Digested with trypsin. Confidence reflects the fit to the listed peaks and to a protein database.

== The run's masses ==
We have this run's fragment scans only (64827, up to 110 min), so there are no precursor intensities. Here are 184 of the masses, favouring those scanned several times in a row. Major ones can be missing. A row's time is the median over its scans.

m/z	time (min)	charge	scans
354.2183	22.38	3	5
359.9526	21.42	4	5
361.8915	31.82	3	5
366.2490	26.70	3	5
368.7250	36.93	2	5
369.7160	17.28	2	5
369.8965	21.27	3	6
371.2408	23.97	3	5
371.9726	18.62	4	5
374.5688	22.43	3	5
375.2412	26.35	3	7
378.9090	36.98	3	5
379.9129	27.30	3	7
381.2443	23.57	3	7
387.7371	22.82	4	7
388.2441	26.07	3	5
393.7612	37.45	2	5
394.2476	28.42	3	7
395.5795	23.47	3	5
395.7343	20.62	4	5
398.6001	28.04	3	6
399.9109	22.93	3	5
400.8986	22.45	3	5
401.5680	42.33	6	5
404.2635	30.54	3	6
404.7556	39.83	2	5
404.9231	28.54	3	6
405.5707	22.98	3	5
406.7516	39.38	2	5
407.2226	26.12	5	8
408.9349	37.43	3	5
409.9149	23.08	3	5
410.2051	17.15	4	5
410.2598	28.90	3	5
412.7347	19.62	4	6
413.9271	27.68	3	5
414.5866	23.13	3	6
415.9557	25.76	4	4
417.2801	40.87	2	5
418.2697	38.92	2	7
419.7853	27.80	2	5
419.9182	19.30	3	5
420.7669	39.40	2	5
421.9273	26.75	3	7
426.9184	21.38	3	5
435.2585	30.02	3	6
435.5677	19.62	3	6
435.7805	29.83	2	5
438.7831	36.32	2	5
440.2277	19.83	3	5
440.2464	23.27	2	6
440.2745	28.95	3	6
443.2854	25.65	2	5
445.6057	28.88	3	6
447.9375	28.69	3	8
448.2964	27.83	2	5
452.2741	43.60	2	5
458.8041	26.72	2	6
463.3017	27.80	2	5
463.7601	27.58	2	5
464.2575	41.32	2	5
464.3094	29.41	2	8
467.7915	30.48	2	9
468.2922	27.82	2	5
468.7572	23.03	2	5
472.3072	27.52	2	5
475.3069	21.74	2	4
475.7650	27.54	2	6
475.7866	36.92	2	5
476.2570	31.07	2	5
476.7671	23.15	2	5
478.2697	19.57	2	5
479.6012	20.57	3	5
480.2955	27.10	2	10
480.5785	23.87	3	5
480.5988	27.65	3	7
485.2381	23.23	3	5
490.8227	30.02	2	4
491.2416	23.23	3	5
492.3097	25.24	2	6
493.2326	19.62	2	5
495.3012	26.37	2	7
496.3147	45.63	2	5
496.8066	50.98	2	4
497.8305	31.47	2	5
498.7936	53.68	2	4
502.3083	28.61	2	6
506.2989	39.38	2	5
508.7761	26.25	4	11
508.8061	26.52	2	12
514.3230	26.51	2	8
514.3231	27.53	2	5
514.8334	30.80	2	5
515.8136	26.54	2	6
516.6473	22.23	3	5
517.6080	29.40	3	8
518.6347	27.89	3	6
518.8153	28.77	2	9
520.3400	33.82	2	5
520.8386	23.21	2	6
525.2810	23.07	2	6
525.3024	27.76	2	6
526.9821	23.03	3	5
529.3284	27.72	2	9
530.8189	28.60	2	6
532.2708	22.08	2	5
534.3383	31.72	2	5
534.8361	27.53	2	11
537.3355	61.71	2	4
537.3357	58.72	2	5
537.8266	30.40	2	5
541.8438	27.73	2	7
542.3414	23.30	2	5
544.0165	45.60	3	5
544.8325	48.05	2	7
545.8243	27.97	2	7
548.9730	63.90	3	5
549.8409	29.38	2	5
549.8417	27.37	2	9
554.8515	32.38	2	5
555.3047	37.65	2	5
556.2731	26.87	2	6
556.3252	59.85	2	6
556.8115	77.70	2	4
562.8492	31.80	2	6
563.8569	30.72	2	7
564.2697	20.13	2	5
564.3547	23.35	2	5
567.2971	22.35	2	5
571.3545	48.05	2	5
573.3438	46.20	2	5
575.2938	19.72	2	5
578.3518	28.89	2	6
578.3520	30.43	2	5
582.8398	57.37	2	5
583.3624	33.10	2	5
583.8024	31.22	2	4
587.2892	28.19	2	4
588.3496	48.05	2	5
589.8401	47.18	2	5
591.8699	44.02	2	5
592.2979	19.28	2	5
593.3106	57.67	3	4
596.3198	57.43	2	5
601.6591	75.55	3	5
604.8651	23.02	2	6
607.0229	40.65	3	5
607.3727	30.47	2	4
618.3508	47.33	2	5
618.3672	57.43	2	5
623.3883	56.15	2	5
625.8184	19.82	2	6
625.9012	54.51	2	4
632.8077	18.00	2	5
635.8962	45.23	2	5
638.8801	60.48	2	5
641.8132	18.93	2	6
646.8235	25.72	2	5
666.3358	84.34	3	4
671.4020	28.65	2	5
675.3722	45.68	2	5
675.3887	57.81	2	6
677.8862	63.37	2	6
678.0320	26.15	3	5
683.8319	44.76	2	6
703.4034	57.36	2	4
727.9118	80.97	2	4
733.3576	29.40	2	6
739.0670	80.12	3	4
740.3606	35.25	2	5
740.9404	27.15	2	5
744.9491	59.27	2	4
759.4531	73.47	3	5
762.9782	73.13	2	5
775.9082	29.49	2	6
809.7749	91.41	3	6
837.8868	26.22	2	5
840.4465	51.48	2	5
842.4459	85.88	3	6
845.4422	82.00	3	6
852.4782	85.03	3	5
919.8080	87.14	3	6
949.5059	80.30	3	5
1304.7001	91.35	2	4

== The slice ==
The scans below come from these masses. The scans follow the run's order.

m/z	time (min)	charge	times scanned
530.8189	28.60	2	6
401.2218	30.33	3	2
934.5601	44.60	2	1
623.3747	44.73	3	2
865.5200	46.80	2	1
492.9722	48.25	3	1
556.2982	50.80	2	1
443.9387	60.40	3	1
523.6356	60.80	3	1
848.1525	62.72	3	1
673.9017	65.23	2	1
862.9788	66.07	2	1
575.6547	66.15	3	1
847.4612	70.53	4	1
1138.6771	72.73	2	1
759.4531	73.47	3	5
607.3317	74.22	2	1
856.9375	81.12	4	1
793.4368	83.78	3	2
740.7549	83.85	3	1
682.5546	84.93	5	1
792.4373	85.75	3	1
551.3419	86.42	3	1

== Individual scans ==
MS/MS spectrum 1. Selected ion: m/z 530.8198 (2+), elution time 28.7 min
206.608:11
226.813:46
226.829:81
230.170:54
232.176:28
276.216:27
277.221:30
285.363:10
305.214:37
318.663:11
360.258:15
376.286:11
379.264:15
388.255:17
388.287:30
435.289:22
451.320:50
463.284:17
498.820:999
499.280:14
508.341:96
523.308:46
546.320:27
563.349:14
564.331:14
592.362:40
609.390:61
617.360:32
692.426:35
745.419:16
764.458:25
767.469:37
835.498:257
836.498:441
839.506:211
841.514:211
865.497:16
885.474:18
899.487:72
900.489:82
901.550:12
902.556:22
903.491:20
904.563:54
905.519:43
Interpretation: unassigned

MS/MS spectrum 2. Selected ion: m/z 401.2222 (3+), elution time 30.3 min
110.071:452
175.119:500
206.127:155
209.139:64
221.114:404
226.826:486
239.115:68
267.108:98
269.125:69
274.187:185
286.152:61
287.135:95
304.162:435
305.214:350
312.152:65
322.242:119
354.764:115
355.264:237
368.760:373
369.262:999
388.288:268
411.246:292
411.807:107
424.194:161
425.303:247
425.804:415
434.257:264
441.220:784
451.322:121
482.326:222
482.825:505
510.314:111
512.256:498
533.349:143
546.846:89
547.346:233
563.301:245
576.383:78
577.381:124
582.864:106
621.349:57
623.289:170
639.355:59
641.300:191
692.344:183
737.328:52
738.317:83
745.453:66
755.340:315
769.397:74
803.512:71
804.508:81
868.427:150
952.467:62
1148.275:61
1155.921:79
Interpretation: [+304.2071]-Q[+0.9840]EEVHVR
Conf.: 99%
Also possible: n/a
What each peak is: 110.071 imm(H), 175.119 y1, 206.127 y3(2+), 274.187 y2, 305.214 whole tag, 411.246 y3, 434.257 b1, 510.314 y4, 563.301 b2, 621.349 y5-H2O, 639.355 y5, 692.344 b3

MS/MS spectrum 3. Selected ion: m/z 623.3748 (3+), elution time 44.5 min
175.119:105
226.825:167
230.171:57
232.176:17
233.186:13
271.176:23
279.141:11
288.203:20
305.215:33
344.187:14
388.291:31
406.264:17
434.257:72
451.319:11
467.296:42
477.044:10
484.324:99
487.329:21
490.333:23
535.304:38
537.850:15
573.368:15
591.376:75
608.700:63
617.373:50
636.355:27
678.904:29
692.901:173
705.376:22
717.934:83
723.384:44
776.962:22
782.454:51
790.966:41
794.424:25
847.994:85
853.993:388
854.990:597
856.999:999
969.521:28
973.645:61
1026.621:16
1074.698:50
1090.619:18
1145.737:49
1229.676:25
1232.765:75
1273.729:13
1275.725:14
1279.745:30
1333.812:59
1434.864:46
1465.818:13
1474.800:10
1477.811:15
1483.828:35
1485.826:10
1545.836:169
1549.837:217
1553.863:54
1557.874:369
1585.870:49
Interpretation: [+304.2071]-ETTSATGK[+304.2071]PVLR
Conf.: 99%
Also possible: n/a
What each peak is: 175.119 y1, 271.176 y2-NH3, 288.203 y2, 305.215 whole tag, 406.264 a1, 434.257 b1, 467.296 y4-NH3, 484.324 y4, 487.329 y6(2+), 535.304 b2, 537.850 y7(2+), 573.368 y8(2+), 591.376 int. TGK[+304.2071], 617.373 p-H2O(3+), 636.355 b3, 692.901 b8(2+), 705.376 b4-H2O, 717.934 y11(2+), 723.384 b4, 782.454 b10-NH3(2+), 790.966 b10(2+), 794.424 b5, 973.645 y6, 1074.698 y7, 1145.737 y8, 1232.765 y9, 1333.812 y10, 1434.864 y11

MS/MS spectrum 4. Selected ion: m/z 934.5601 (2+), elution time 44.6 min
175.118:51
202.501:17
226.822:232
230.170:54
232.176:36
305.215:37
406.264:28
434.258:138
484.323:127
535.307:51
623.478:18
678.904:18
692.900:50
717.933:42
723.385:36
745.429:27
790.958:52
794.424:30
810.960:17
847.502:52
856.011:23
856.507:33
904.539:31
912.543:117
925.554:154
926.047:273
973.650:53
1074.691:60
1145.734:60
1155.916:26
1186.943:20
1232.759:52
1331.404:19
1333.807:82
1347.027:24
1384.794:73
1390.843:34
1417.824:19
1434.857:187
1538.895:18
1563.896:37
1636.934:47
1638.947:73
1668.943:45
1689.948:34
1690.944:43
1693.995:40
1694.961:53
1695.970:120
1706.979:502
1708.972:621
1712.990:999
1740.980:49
Same neutral mass as scan 3, at another charge and at about the same time. Shared peaks include scan 3's y4, y6, y7, y8, y9, y10, y11 and y11(2+).
Interpretation: [+304.2071]-ETTSATGK[+304.2071]PVLR
Conf.: 99%
Also possible: n/a
What each peak is: 175.118 y1, 305.215 whole tag, 406.264 a1, 434.258 b1, 484.323 y4, 535.307 b2, 692.900 b8(2+), 717.933 y11(2+), 723.385 b4, 790.958 b10(2+), 794.424 b5, 847.502 b11(2+), 925.554 p-H2O(2+), 926.047 p-NH3(2+), 973.650 y6, 1074.691 y7, 1145.734 y8, 1232.759 y9, 1333.807 y10, 1384.794 b8, 1417.824 y11-NH3, 1434.857 y11, 1563.896 b10-NH3, 1693.995 b11

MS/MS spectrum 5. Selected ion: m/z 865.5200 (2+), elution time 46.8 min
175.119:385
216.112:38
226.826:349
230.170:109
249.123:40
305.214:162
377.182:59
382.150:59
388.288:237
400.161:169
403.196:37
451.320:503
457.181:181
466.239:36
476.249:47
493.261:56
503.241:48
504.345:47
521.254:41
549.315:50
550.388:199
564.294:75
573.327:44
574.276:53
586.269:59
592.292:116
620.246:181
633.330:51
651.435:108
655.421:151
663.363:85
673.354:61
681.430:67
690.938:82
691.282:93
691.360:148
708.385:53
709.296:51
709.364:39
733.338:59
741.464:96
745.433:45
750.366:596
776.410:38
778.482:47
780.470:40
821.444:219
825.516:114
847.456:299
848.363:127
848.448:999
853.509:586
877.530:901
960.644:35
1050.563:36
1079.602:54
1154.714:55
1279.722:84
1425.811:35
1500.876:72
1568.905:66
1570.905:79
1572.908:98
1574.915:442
Interpretation: TFTAK[+304.2071]PETVK[+304.2071]
Conf.: 99%
Also possible: n/a
What each peak is: 249.123 b2, 305.214 whole tag, 403.196 b4-H2O, 451.320 y1, 550.388 y2, 651.435 y3, 655.421 y6(2+), 690.938 y7(2+), 741.464 y8(2+), 825.516 a5, 853.509 b5, 877.530 y5, 1079.602 b7, 1279.722 b9

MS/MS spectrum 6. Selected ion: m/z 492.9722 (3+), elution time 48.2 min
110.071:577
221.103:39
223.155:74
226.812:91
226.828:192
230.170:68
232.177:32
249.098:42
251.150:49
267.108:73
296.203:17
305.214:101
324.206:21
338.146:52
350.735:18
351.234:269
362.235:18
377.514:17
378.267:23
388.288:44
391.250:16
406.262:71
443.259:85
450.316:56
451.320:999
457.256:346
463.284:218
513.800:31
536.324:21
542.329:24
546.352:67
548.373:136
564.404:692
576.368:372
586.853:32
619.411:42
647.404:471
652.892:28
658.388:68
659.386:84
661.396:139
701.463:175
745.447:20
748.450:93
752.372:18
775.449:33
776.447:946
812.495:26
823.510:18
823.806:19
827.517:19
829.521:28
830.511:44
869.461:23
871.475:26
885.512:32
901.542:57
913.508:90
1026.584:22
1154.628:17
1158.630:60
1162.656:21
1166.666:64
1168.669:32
Interpretation: [+304.2071]-TGIAEHIK[+304.2071]
Conf.: 99%
Also possible: n/a
What each peak is: 110.071 imm(H), 223.155 int. HI-CO, 249.098 int. EH-H2O, 251.150 int. HI, 267.108 int. EH, 305.214 whole tag, 338.146 int. AEH, 351.234 y3(2+), 378.267 a1, 406.262 b1, 451.320 y1, 457.256 b6(2+), 463.284 b2, 513.800 b7(2+), 536.324 y7(2+), 548.373 a3, 564.404 y2, 576.368 b3, 619.411 a4, 647.404 b4, 701.463 y3, 748.450 a5, 776.447 b5, 812.495 y4-H2O, 830.511 y4, 885.512 a6, 901.542 y5, 913.508 b6, 1026.584 b7

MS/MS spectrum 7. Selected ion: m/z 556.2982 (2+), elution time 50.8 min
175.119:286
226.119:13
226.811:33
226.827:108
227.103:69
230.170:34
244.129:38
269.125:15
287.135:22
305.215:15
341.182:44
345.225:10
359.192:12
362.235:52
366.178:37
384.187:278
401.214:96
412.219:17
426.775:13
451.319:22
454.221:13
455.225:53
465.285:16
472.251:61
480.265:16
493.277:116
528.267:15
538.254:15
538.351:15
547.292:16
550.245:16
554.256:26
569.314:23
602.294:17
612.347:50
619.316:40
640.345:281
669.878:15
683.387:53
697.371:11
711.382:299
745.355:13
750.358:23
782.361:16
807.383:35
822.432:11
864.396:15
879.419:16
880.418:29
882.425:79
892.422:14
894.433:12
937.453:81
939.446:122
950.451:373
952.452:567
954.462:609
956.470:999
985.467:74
Interpretation: [+304.2071]-GMFAPER
Conf.: 99%
Also possible: n/a
What each peak is: 175.119 y1, 287.135 y2-NH3, 305.215 whole tag, 362.235 b1, 384.187 y3-NH3, 401.214 y3, 455.225 y4-NH3, 465.285 a2, 472.251 y4, 493.277 b2, 547.292 p-H2O(2+), 602.294 y5-NH3, 612.347 a3, 619.316 y5, 640.345 b3, 683.387 a4, 711.382 b4, 750.358 y6

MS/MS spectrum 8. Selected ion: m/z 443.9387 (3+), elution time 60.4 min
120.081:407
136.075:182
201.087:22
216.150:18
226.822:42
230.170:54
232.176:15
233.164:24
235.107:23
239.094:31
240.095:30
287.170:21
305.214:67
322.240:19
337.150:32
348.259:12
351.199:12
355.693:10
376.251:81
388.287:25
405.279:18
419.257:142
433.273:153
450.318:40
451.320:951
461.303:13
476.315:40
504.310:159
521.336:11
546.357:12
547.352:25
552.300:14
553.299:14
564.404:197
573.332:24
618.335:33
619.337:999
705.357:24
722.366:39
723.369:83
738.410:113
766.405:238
Interpretation: [+304.2071]-AGADFIK[+304.2071]
Conf.: 99%
Also possible: n/a
What each peak is: 120.081 imm(F), 305.214 whole tag, 348.259 a1, 376.251 b1, 405.279 a2, 433.273 b2, 451.320 y1, 476.315 a3, 504.310 b3, 564.404 y2, 619.337 b4, 738.410 a5, 766.405 b5

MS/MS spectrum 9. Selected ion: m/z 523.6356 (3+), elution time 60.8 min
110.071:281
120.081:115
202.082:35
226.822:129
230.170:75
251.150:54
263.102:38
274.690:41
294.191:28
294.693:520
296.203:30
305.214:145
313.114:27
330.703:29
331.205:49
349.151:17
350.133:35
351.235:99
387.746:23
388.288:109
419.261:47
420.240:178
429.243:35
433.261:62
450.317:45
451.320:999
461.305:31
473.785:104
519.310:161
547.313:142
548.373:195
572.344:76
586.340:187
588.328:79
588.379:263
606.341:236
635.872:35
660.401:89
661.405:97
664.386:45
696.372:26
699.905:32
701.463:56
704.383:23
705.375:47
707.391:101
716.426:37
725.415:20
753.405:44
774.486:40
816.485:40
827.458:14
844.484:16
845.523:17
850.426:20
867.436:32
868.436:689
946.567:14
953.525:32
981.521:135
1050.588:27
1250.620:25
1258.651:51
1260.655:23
Interpretation: [+304.2071]-DVSFDLHK[+304.2071]
Conf.: 99%
Also possible: n/a
What each peak is: 110.071 imm(H), 120.081 imm(F), 251.150 int. LH, 263.102 int. FD, 294.693 y2(2+), 305.214 whole tag, 350.133 int. SFD, 351.235 y3(2+), 420.240 b1, 451.320 y1, 519.310 b2, 588.328 b3-H2O, 588.379 y2, 606.341 b3, 701.463 y3, 725.415 a4, 753.405 b4, 816.485 y4, 850.426 b5-H2O, 868.436 b5, 953.525 a6, 981.521 b6, 1050.588 y6

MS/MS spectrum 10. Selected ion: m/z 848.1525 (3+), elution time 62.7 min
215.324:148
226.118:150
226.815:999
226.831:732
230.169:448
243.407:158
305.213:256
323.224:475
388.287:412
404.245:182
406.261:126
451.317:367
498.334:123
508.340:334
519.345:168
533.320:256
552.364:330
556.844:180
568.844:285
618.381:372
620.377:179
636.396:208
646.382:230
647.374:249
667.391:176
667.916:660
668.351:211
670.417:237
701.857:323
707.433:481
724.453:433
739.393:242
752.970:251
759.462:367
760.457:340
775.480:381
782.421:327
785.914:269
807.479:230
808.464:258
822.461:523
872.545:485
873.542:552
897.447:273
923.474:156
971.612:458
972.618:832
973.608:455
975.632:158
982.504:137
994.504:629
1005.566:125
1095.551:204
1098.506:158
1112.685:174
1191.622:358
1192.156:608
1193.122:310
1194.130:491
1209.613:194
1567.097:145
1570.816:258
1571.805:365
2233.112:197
Interpretation: [+304.2071]-IDGNK[+304.2071]VVLTPN[+0.9840]DDTK[+304.2071]
Conf.: 99%
Also possible: n/a
What each peak is: 305.213 whole tag, 451.317 y1, 533.320 b2, 552.364 y2, 568.844 b5(2+), 618.381 b6(2+), 667.391 y3, 667.916 b7(2+), 724.453 b8(2+), 782.421 y4, 897.447 y5, 994.504 y6, 1005.566 y13(2+), 1095.551 y7, 1191.622 y8-NH3

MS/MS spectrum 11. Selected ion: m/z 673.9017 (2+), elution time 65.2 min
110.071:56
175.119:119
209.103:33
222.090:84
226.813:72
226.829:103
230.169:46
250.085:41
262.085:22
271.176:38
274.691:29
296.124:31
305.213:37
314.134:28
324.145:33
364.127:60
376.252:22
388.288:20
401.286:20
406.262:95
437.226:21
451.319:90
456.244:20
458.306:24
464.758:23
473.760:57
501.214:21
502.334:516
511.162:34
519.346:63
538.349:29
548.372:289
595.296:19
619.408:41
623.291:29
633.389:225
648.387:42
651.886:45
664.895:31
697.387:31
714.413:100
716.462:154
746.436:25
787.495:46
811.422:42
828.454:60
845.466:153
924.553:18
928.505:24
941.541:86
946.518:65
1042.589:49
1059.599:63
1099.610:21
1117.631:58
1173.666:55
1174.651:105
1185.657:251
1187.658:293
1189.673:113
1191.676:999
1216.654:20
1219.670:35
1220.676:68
Interpretation: [+304.2071]-TINPDTLIR
Conf.: 99%
Also possible: n/a
What each peak is: 175.119 y1, 271.176 y2-NH3, 296.124 int. PDT-H2O, 305.213 whole tag, 314.134 int. PDT, 401.286 y3, 406.262 b1, 502.334 y4, 519.346 b2, 633.389 b3, 664.895 p-H2O(2+), 697.387 y6-NH3, 714.413 y6, 811.422 y7-NH3, 828.454 y7, 845.466 b5, 928.505 b6-H2O, 941.541 y8, 946.518 b6, 1059.599 b7

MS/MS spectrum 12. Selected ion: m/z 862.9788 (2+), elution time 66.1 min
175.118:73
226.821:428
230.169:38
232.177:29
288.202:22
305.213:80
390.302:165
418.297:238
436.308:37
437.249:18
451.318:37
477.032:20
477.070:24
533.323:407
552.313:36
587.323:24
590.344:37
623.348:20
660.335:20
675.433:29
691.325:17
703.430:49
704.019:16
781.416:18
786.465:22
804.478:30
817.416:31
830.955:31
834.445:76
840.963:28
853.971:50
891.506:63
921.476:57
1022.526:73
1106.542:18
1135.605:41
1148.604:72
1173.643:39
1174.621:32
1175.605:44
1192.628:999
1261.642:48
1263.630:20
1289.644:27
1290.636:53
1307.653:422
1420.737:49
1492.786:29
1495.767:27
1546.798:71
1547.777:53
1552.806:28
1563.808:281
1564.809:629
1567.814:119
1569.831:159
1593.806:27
Interpretation: [+304.2071]-IN[+0.9840]GITSPNAYTLR
Conf.: 99%
Also possible: n/a
What each peak is: 175.118 y1, 288.202 y2, 305.213 whole tag, 390.302 a1, 418.297 b1, 533.323 b2, 552.313 y4, 590.344 b3, 623.348 y5, 660.335 int. PNAYTL, 675.433 a4, 703.430 b4, 786.465 b5-H2O, 804.478 b5, 817.416 y7-NH3, 834.445 y7, 853.971 p-H2O(2+), 891.506 b6, 921.476 y8, 1022.526 y9, 1135.605 y10, 1173.643 b9, 1174.621 y11-H2O, 1175.605 y11-NH3, 1192.628 y11, 1289.644 y12-H2O, 1290.636 y12-NH3, 1307.653 y12

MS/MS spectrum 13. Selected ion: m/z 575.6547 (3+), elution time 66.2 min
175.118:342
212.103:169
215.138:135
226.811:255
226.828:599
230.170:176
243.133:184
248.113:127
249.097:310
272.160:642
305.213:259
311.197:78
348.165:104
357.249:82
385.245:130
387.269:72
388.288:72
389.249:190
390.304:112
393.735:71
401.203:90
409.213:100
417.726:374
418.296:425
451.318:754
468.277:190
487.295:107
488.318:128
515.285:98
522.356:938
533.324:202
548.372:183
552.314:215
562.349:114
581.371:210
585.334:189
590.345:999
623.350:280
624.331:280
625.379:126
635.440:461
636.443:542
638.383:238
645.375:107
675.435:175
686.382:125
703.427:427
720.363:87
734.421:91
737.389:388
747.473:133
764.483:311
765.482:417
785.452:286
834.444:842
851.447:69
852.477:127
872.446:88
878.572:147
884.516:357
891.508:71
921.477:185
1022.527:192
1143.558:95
The same neutral mass as scan 12, at another charge and at about the same time. Shared peaks include scan 12's b4, b6, y1, y4, y5, y7, y8 and y9.
Interpretation: [+304.2071]-IN[+0.9840]GITSPNAYTLR
Conf.: 99%
Also possible: n/a
What each peak is: 175.118 y1, 272.160 int. GIT, 305.213 whole tag, 389.249 y3, 390.304 a1, 409.213 y7-NH3(2+), 417.726 y7(2+), 418.296 b1, 533.324 b2, 552.314 y4, 562.349 a3, 590.345 b3, 623.350 y5, 675.435 a4, 703.427 b4, 720.363 y6-NH3, 737.389 y6, 834.444 y7, 891.508 b6, 921.477 y8, 1022.527 y9

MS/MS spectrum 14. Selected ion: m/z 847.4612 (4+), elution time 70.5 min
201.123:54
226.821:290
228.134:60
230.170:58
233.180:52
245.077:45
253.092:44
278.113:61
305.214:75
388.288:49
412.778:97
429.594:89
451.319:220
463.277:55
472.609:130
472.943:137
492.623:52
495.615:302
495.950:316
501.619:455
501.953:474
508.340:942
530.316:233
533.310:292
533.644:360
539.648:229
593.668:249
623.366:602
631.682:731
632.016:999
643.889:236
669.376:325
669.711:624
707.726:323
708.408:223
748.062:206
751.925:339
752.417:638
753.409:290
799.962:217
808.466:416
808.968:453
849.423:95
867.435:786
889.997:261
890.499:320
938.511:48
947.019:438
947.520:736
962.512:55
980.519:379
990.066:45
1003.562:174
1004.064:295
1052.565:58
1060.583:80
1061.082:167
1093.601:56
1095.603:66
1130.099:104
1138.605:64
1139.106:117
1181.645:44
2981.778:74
Interpretation: [+304.2071]-SK[+304.2071]PLHDESIYNLNSSLLDEDGK[+304.2071]
Conf.: 99%
Also possible: n/a
What each peak is: 201.123 int. SI, 228.134 int. NL, 245.077 int. DE, 253.092 int. HD, 278.113 int. YN, 305.214 whole tag, 412.778 b2(2+), 429.594 b6(3+), 451.319 y1, 472.609 b7(3+), 472.943 b7(3+) isotope, 501.619 b8(3+), 501.953 b8(3+) isotope, 508.340 y2, 593.668 b10(3+), 623.366 y3, 631.682 b11(3+), 632.016 b11(3+) isotope, 643.889 b6(2+), 669.376 b12(3+), 669.711 b12(3+) isotope, 708.408 b7(2+), 751.925 b8(2+), 808.466 b9(2+), 808.968 b9(2+) isotope, 849.423 y5-H2O, 867.435 y5, 889.997 b10(2+), 890.499 b10(2+) isotope, 938.511 b11-NH3(2+), 947.019 b11(2+), 947.520 b11(2+) isotope, 962.512 y6-H2O, 980.519 y6, 1003.562 b12(2+), 1004.064 b12(2+) isotope, 1060.583 b13(2+), 1061.082 b13(2+) isotope, 1093.601 y7, 1138.605 b15-H2O(2+), 1139.106 b15-NH3(2+)

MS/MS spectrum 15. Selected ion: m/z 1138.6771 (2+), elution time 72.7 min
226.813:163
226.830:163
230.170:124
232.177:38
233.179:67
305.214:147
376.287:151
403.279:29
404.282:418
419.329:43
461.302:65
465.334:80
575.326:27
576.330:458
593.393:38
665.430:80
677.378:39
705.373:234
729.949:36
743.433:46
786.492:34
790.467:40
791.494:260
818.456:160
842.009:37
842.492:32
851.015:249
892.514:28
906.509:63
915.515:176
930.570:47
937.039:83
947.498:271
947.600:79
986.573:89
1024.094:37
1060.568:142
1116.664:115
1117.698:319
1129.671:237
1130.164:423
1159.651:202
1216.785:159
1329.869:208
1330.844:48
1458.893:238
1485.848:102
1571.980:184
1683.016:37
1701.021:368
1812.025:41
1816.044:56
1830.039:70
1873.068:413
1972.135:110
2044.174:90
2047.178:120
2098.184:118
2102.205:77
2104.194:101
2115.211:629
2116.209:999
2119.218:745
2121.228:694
Interpretation: [+304.2071]-VGDEIEIIGIRPTQK[+304.2071]
Conf.: 99%
Also possible: n/a
What each peak is: 305.214 whole tag, 376.287 a1, 404.282 b1, 461.302 b2, 576.330 b3, 665.430 y9(2+), 677.378 a4, 705.373 b4, 729.949 y10(2+), 786.492 y11(2+), 790.467 a5, 818.456 b5, 842.009 y12-H2O(2+), 851.015 y12(2+), 937.039 y14(2+), 947.498 b6, 1129.671 p-H2O(2+), 1130.164 p-NH3(2+), 1458.893 y10, 1571.980 y11, 1683.016 y12-H2O, 1701.021 y12, 1816.044 y13, 1873.068 y14

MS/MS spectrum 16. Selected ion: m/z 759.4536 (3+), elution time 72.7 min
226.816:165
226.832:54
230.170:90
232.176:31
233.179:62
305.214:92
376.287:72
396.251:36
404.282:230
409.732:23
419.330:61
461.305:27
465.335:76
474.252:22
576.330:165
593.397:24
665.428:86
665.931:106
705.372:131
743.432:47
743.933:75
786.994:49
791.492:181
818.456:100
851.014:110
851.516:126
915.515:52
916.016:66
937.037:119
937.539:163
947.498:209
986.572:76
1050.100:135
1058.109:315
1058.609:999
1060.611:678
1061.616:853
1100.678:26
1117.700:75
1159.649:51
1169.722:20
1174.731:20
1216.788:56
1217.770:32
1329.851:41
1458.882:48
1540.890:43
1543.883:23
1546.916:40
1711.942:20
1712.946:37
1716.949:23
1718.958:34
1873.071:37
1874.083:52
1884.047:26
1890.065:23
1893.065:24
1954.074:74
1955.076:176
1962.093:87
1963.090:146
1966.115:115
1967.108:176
Same neutral mass as scan 15, in a different charge state and at about the same time. The peaks in common include scan 15's b4, b5, b6, y9(2+), y10, y12(2+), y14 and y14(2+).
Interpretation: [+304.2071]-VGDEIEIIGIRPTQK[+304.2071]
Conf.: 99%
Also possible: n/a
What each peak is: 305.214 whole tag, 376.287 a1, 404.282 b1, 461.305 b2, 576.330 b3, 665.428 y9(2+), 665.931 y9(2+) isotope, 705.372 b4, 818.456 b5, 851.014 y12(2+), 851.516 y12(2+) isotope, 937.037 y14(2+), 937.539 y14(2+) isotope, 947.498 b6, 1329.851 y9, 1458.882 y10, 1873.071 y14, 1874.083 y14 isotope

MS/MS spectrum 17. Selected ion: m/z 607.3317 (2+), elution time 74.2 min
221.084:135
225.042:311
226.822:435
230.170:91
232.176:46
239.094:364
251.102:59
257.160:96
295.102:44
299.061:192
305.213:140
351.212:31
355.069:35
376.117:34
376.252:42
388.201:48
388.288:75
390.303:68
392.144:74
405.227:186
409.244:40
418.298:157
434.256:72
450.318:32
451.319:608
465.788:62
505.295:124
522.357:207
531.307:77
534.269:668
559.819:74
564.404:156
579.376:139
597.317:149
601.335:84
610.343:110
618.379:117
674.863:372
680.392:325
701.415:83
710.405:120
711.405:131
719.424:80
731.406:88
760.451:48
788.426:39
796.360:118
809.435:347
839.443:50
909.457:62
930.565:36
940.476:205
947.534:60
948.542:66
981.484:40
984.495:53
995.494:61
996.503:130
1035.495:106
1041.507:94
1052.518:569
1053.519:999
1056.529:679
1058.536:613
Interpretation: no confident match

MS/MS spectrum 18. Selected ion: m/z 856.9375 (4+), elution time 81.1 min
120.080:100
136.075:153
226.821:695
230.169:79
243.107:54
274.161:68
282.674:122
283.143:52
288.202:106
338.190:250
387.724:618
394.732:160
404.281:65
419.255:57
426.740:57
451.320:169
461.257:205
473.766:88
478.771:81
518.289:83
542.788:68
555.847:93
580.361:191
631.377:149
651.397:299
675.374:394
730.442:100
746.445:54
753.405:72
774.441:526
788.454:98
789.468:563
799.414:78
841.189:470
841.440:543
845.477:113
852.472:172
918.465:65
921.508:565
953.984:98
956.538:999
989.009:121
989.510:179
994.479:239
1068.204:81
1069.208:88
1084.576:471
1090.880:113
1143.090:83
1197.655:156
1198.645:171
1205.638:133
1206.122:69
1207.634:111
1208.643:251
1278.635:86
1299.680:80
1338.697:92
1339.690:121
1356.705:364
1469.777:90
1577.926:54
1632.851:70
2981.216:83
Interpretation: [+304.2071]-VEM[+15.9949]VQIVRPEDSMAALEEMTGHAEK[+304.2071]
Conf.: 70%
Also possible: [+304.2071]-VEMVQIVRPEDSM[+15.9949]AALEEMTGHAEK[+304.2071] 15%
What each peak is for the leading candidate: 394.732 y4(2+), 404.281 b1, 451.320 y1, 473.766 y6(2+), 580.361 y2, 651.397 y3, 788.454 y4, 845.477 y5, 989.009 b15(2+), 989.510 b15(2+) isotope

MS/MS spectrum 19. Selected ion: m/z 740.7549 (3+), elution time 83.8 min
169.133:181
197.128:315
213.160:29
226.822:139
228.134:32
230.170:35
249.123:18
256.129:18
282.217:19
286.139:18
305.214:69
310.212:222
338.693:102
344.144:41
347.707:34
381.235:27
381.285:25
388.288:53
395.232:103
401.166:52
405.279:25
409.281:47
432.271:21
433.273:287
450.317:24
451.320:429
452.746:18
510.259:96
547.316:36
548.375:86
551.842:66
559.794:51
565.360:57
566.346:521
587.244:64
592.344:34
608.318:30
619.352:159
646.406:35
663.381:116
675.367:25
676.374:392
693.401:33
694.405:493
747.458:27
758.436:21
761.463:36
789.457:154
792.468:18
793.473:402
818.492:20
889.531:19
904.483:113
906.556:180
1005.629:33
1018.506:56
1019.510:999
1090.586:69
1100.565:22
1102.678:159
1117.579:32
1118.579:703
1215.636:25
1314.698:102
Interpretation: [+304.2071]-QWGIDDVPVIVQDK[+304.2071]
Conf.: 99%
Also possible: n/a
What each peak is: 169.133 int. VP-CO, 197.128 int. VP, 213.160 int. VI, 228.134 int. VQ, 286.139 int. GID, 305.214 whole tag, 310.212 int. PVI, 344.144 int. IDD, 347.707 y3(2+), 401.166 int. GIDD, 405.279 a1, 409.281 int. VPVI, 433.273 b1, 451.320 y1, 551.842 y7(2+), 566.346 y2, 619.352 b2, 676.374 b3, 694.405 y3, 761.463 a4, 789.457 b4, 793.473 y4, 889.531 y5-NH3, 904.483 b5, 906.556 y5, 1005.629 y6, 1019.510 b6, 1090.586 a7, 1100.565 b7-H2O, 1102.678 y7, 1118.579 b7, 1215.636 b8, 1314.698 b9

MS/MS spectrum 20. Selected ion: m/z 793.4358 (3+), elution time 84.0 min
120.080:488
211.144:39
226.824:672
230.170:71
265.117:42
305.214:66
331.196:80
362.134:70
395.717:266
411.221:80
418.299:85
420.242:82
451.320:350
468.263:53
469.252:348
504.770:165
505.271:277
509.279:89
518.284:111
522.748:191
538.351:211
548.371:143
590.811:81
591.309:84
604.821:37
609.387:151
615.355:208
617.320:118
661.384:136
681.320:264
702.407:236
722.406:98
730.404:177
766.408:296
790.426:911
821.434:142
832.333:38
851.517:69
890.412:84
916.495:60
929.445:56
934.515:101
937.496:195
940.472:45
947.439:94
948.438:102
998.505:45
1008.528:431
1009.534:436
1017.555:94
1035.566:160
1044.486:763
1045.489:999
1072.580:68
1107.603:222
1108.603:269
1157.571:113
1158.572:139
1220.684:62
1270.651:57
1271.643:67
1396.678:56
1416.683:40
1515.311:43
Interpretation: [+304.2071]-SSLNDLTYESILEASK[+304.2071]
Conf.: 90%
Also possible: n/a
What each peak is: 305.214 whole tag, 451.320 y1, 538.351 y2, 609.387 y3, 821.434 b5, 851.517 y5, 916.495 b6-H2O, 934.515 b6, 1017.555 b7-H2O, 1035.566 b7, 1396.678 b10-H2O

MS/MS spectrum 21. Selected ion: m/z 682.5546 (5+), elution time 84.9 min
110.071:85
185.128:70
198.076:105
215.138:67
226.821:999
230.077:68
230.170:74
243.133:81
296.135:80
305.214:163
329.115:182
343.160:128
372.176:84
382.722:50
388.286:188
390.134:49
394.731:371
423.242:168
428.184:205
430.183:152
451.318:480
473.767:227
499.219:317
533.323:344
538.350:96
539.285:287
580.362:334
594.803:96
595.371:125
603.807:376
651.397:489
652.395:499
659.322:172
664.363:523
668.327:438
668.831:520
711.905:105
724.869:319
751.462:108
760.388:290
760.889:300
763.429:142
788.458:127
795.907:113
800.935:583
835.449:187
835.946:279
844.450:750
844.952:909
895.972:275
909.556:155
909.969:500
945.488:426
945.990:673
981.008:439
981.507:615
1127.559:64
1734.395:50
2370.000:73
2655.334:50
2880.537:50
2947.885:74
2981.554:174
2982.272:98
Interpretation: [+304.2071]-VEMVQIVRPEDSMAALEEMTGHAEK[+304.2071]
Conf.: 99%
Also possible: n/a
What each peak is: 110.071 imm(H), 185.128 int. AL, 215.138 int. LE-CO, 243.133 int. LE, 296.135 int. TGH, 305.214 whole tag, 372.176 int. LEE, 390.134 int. EEM, 394.731 y4(2+), 423.242 y5(2+), 451.318 y1, 473.767 y6(2+), 533.323 b2, 539.285 y7(2+), 580.362 y2, 594.803 y8-H2O(2+), 603.807 y8(2+), 651.397 y3, 659.322 y9-H2O(2+), 664.363 b3, 668.327 y9(2+), 668.831 y9(2+) isotope, 724.869 y10(2+), 760.388 y11(2+), 760.889 y11(2+) isotope, 763.429 b4, 788.458 y4, 795.907 y12(2+), 800.935 b11(2+), 835.449 b12-H2O(2+), 835.946 b12-H2O(2+) isotope, 844.450 b12(2+), 844.952 b12(2+) isotope, 909.969 b13(2+), 945.488 b14(2+), 945.990 b14(2+) isotope, 981.008 b15(2+), 981.507 b15(2+) isotope

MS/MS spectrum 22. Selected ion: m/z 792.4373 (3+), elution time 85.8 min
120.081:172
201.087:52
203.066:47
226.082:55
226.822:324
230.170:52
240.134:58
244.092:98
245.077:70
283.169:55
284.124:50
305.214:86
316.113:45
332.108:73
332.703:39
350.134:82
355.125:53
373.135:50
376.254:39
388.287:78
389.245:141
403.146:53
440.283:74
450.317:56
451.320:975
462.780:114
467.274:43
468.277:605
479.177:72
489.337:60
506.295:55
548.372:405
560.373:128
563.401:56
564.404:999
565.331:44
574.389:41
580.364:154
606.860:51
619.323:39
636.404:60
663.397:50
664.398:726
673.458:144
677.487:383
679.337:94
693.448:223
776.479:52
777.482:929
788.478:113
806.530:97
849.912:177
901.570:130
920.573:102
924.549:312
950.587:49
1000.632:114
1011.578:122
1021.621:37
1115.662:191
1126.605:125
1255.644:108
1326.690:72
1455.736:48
Interpretation: [+304.2071]-YPVIFSDEAENEILK[+304.2071]
Conf.: 99%
Also possible: n/a
What each peak is: 120.081 imm(F), 201.087 int. EA, 203.066 int. SD, 226.082 int. EN-H2O, 244.092 int. EN, 245.077 int. DE, 305.214 whole tag, 316.113 int. DEA, 332.108 int. SDE, 350.134 int. FSD, 355.125 int. ENE-H2O, 373.135 int. ENE, 403.146 int. SDEA, 440.283 a1, 451.320 y1, 468.277 b1, 479.177 int. FSDE, 564.404 y2, 565.331 b2, 636.404 a3, 664.398 b3, 677.487 y3, 777.482 b4, 806.530 y4, 920.573 y5, 924.549 b5, 1011.578 b6, 1126.605 b7, 1255.644 b8, 1326.690 b9, 1455.736 b10

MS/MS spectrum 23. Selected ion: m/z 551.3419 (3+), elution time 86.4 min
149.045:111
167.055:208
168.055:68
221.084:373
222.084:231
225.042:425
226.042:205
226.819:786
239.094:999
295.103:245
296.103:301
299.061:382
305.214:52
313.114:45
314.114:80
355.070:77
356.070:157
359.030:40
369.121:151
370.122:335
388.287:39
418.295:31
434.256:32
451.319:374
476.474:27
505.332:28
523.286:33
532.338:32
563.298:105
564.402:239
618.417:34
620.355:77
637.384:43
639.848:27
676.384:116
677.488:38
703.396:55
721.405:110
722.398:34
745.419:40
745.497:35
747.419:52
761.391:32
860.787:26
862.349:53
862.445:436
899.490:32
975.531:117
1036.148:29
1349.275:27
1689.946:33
Interpretation: [+304.2071]-EELADLILK[+304.2071]
Conf.: 99%
Also possible: n/a
What each peak is: 305.214 whole tag, 434.256 b1, 451.319 y1, 563.298 b2, 564.402 y2, 676.384 b3, 677.488 y3, 747.419 b4, 862.445 b5, 975.531 b6

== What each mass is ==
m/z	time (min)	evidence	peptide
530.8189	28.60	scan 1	no label
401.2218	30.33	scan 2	[+304.2071]-Q[+0.9840]EEVHVR
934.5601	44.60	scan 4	[+304.2071]-ETTSATGK[+304.2071]PVLR
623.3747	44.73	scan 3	[+304.2071]-ETTSATGK[+304.2071]PVLR
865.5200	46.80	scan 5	TFTAK[+304.2071]PETVK[+304.2071]
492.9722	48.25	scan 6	[+304.2071]-TGIAEHIK[+304.2071]
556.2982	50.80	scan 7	[+304.2071]-GMFAPER
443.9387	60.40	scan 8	[+304.2071]-AGADFIK[+304.2071]
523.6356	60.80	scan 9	[+304.2071]-DVSFDLHK[+304.2071]
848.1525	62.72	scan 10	[+304.2071]-IDGNK[+304.2071]VVLTPN[+0.9840]DDTK[+304.2071]
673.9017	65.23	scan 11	[+304.2071]-TINPDTLIR
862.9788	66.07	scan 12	[+304.2071]-IN[+0.9840]GITSPNAYTLR
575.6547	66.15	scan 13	[+304.2071]-IN[+0.9840]GITSPNAYTLR
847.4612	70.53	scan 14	[+304.2071]-SK[+304.2071]PLHDESIYNLNSSLLDEDGK[+304.2071]
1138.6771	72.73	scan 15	[+304.2071]-VGDEIEIIGIRPTQK[+304.2071]
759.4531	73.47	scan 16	[+304.2071]-VGDEIEIIGIRPTQK[+304.2071]
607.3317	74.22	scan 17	no label
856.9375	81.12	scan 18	[+304.2071]-VEM[+15.9949]VQIVRPEDSMAALEEMTGHAEK[+304.2071] (site uncertain)
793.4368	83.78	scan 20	[+304.2071]-SSLNDLTYESILEASK[+304.2071]
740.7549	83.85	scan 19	[+304.2071]-QWGIDDVPVIVQDK[+304.2071]
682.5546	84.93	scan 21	[+304.2071]-VEMVQIVRPEDSMAALEEMTGHAEK[+304.2071]
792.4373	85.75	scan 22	[+304.2071]-YPVIFSDEAENEILK[+304.2071]
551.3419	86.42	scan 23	[+304.2071]-EELADLILK[+304.2071]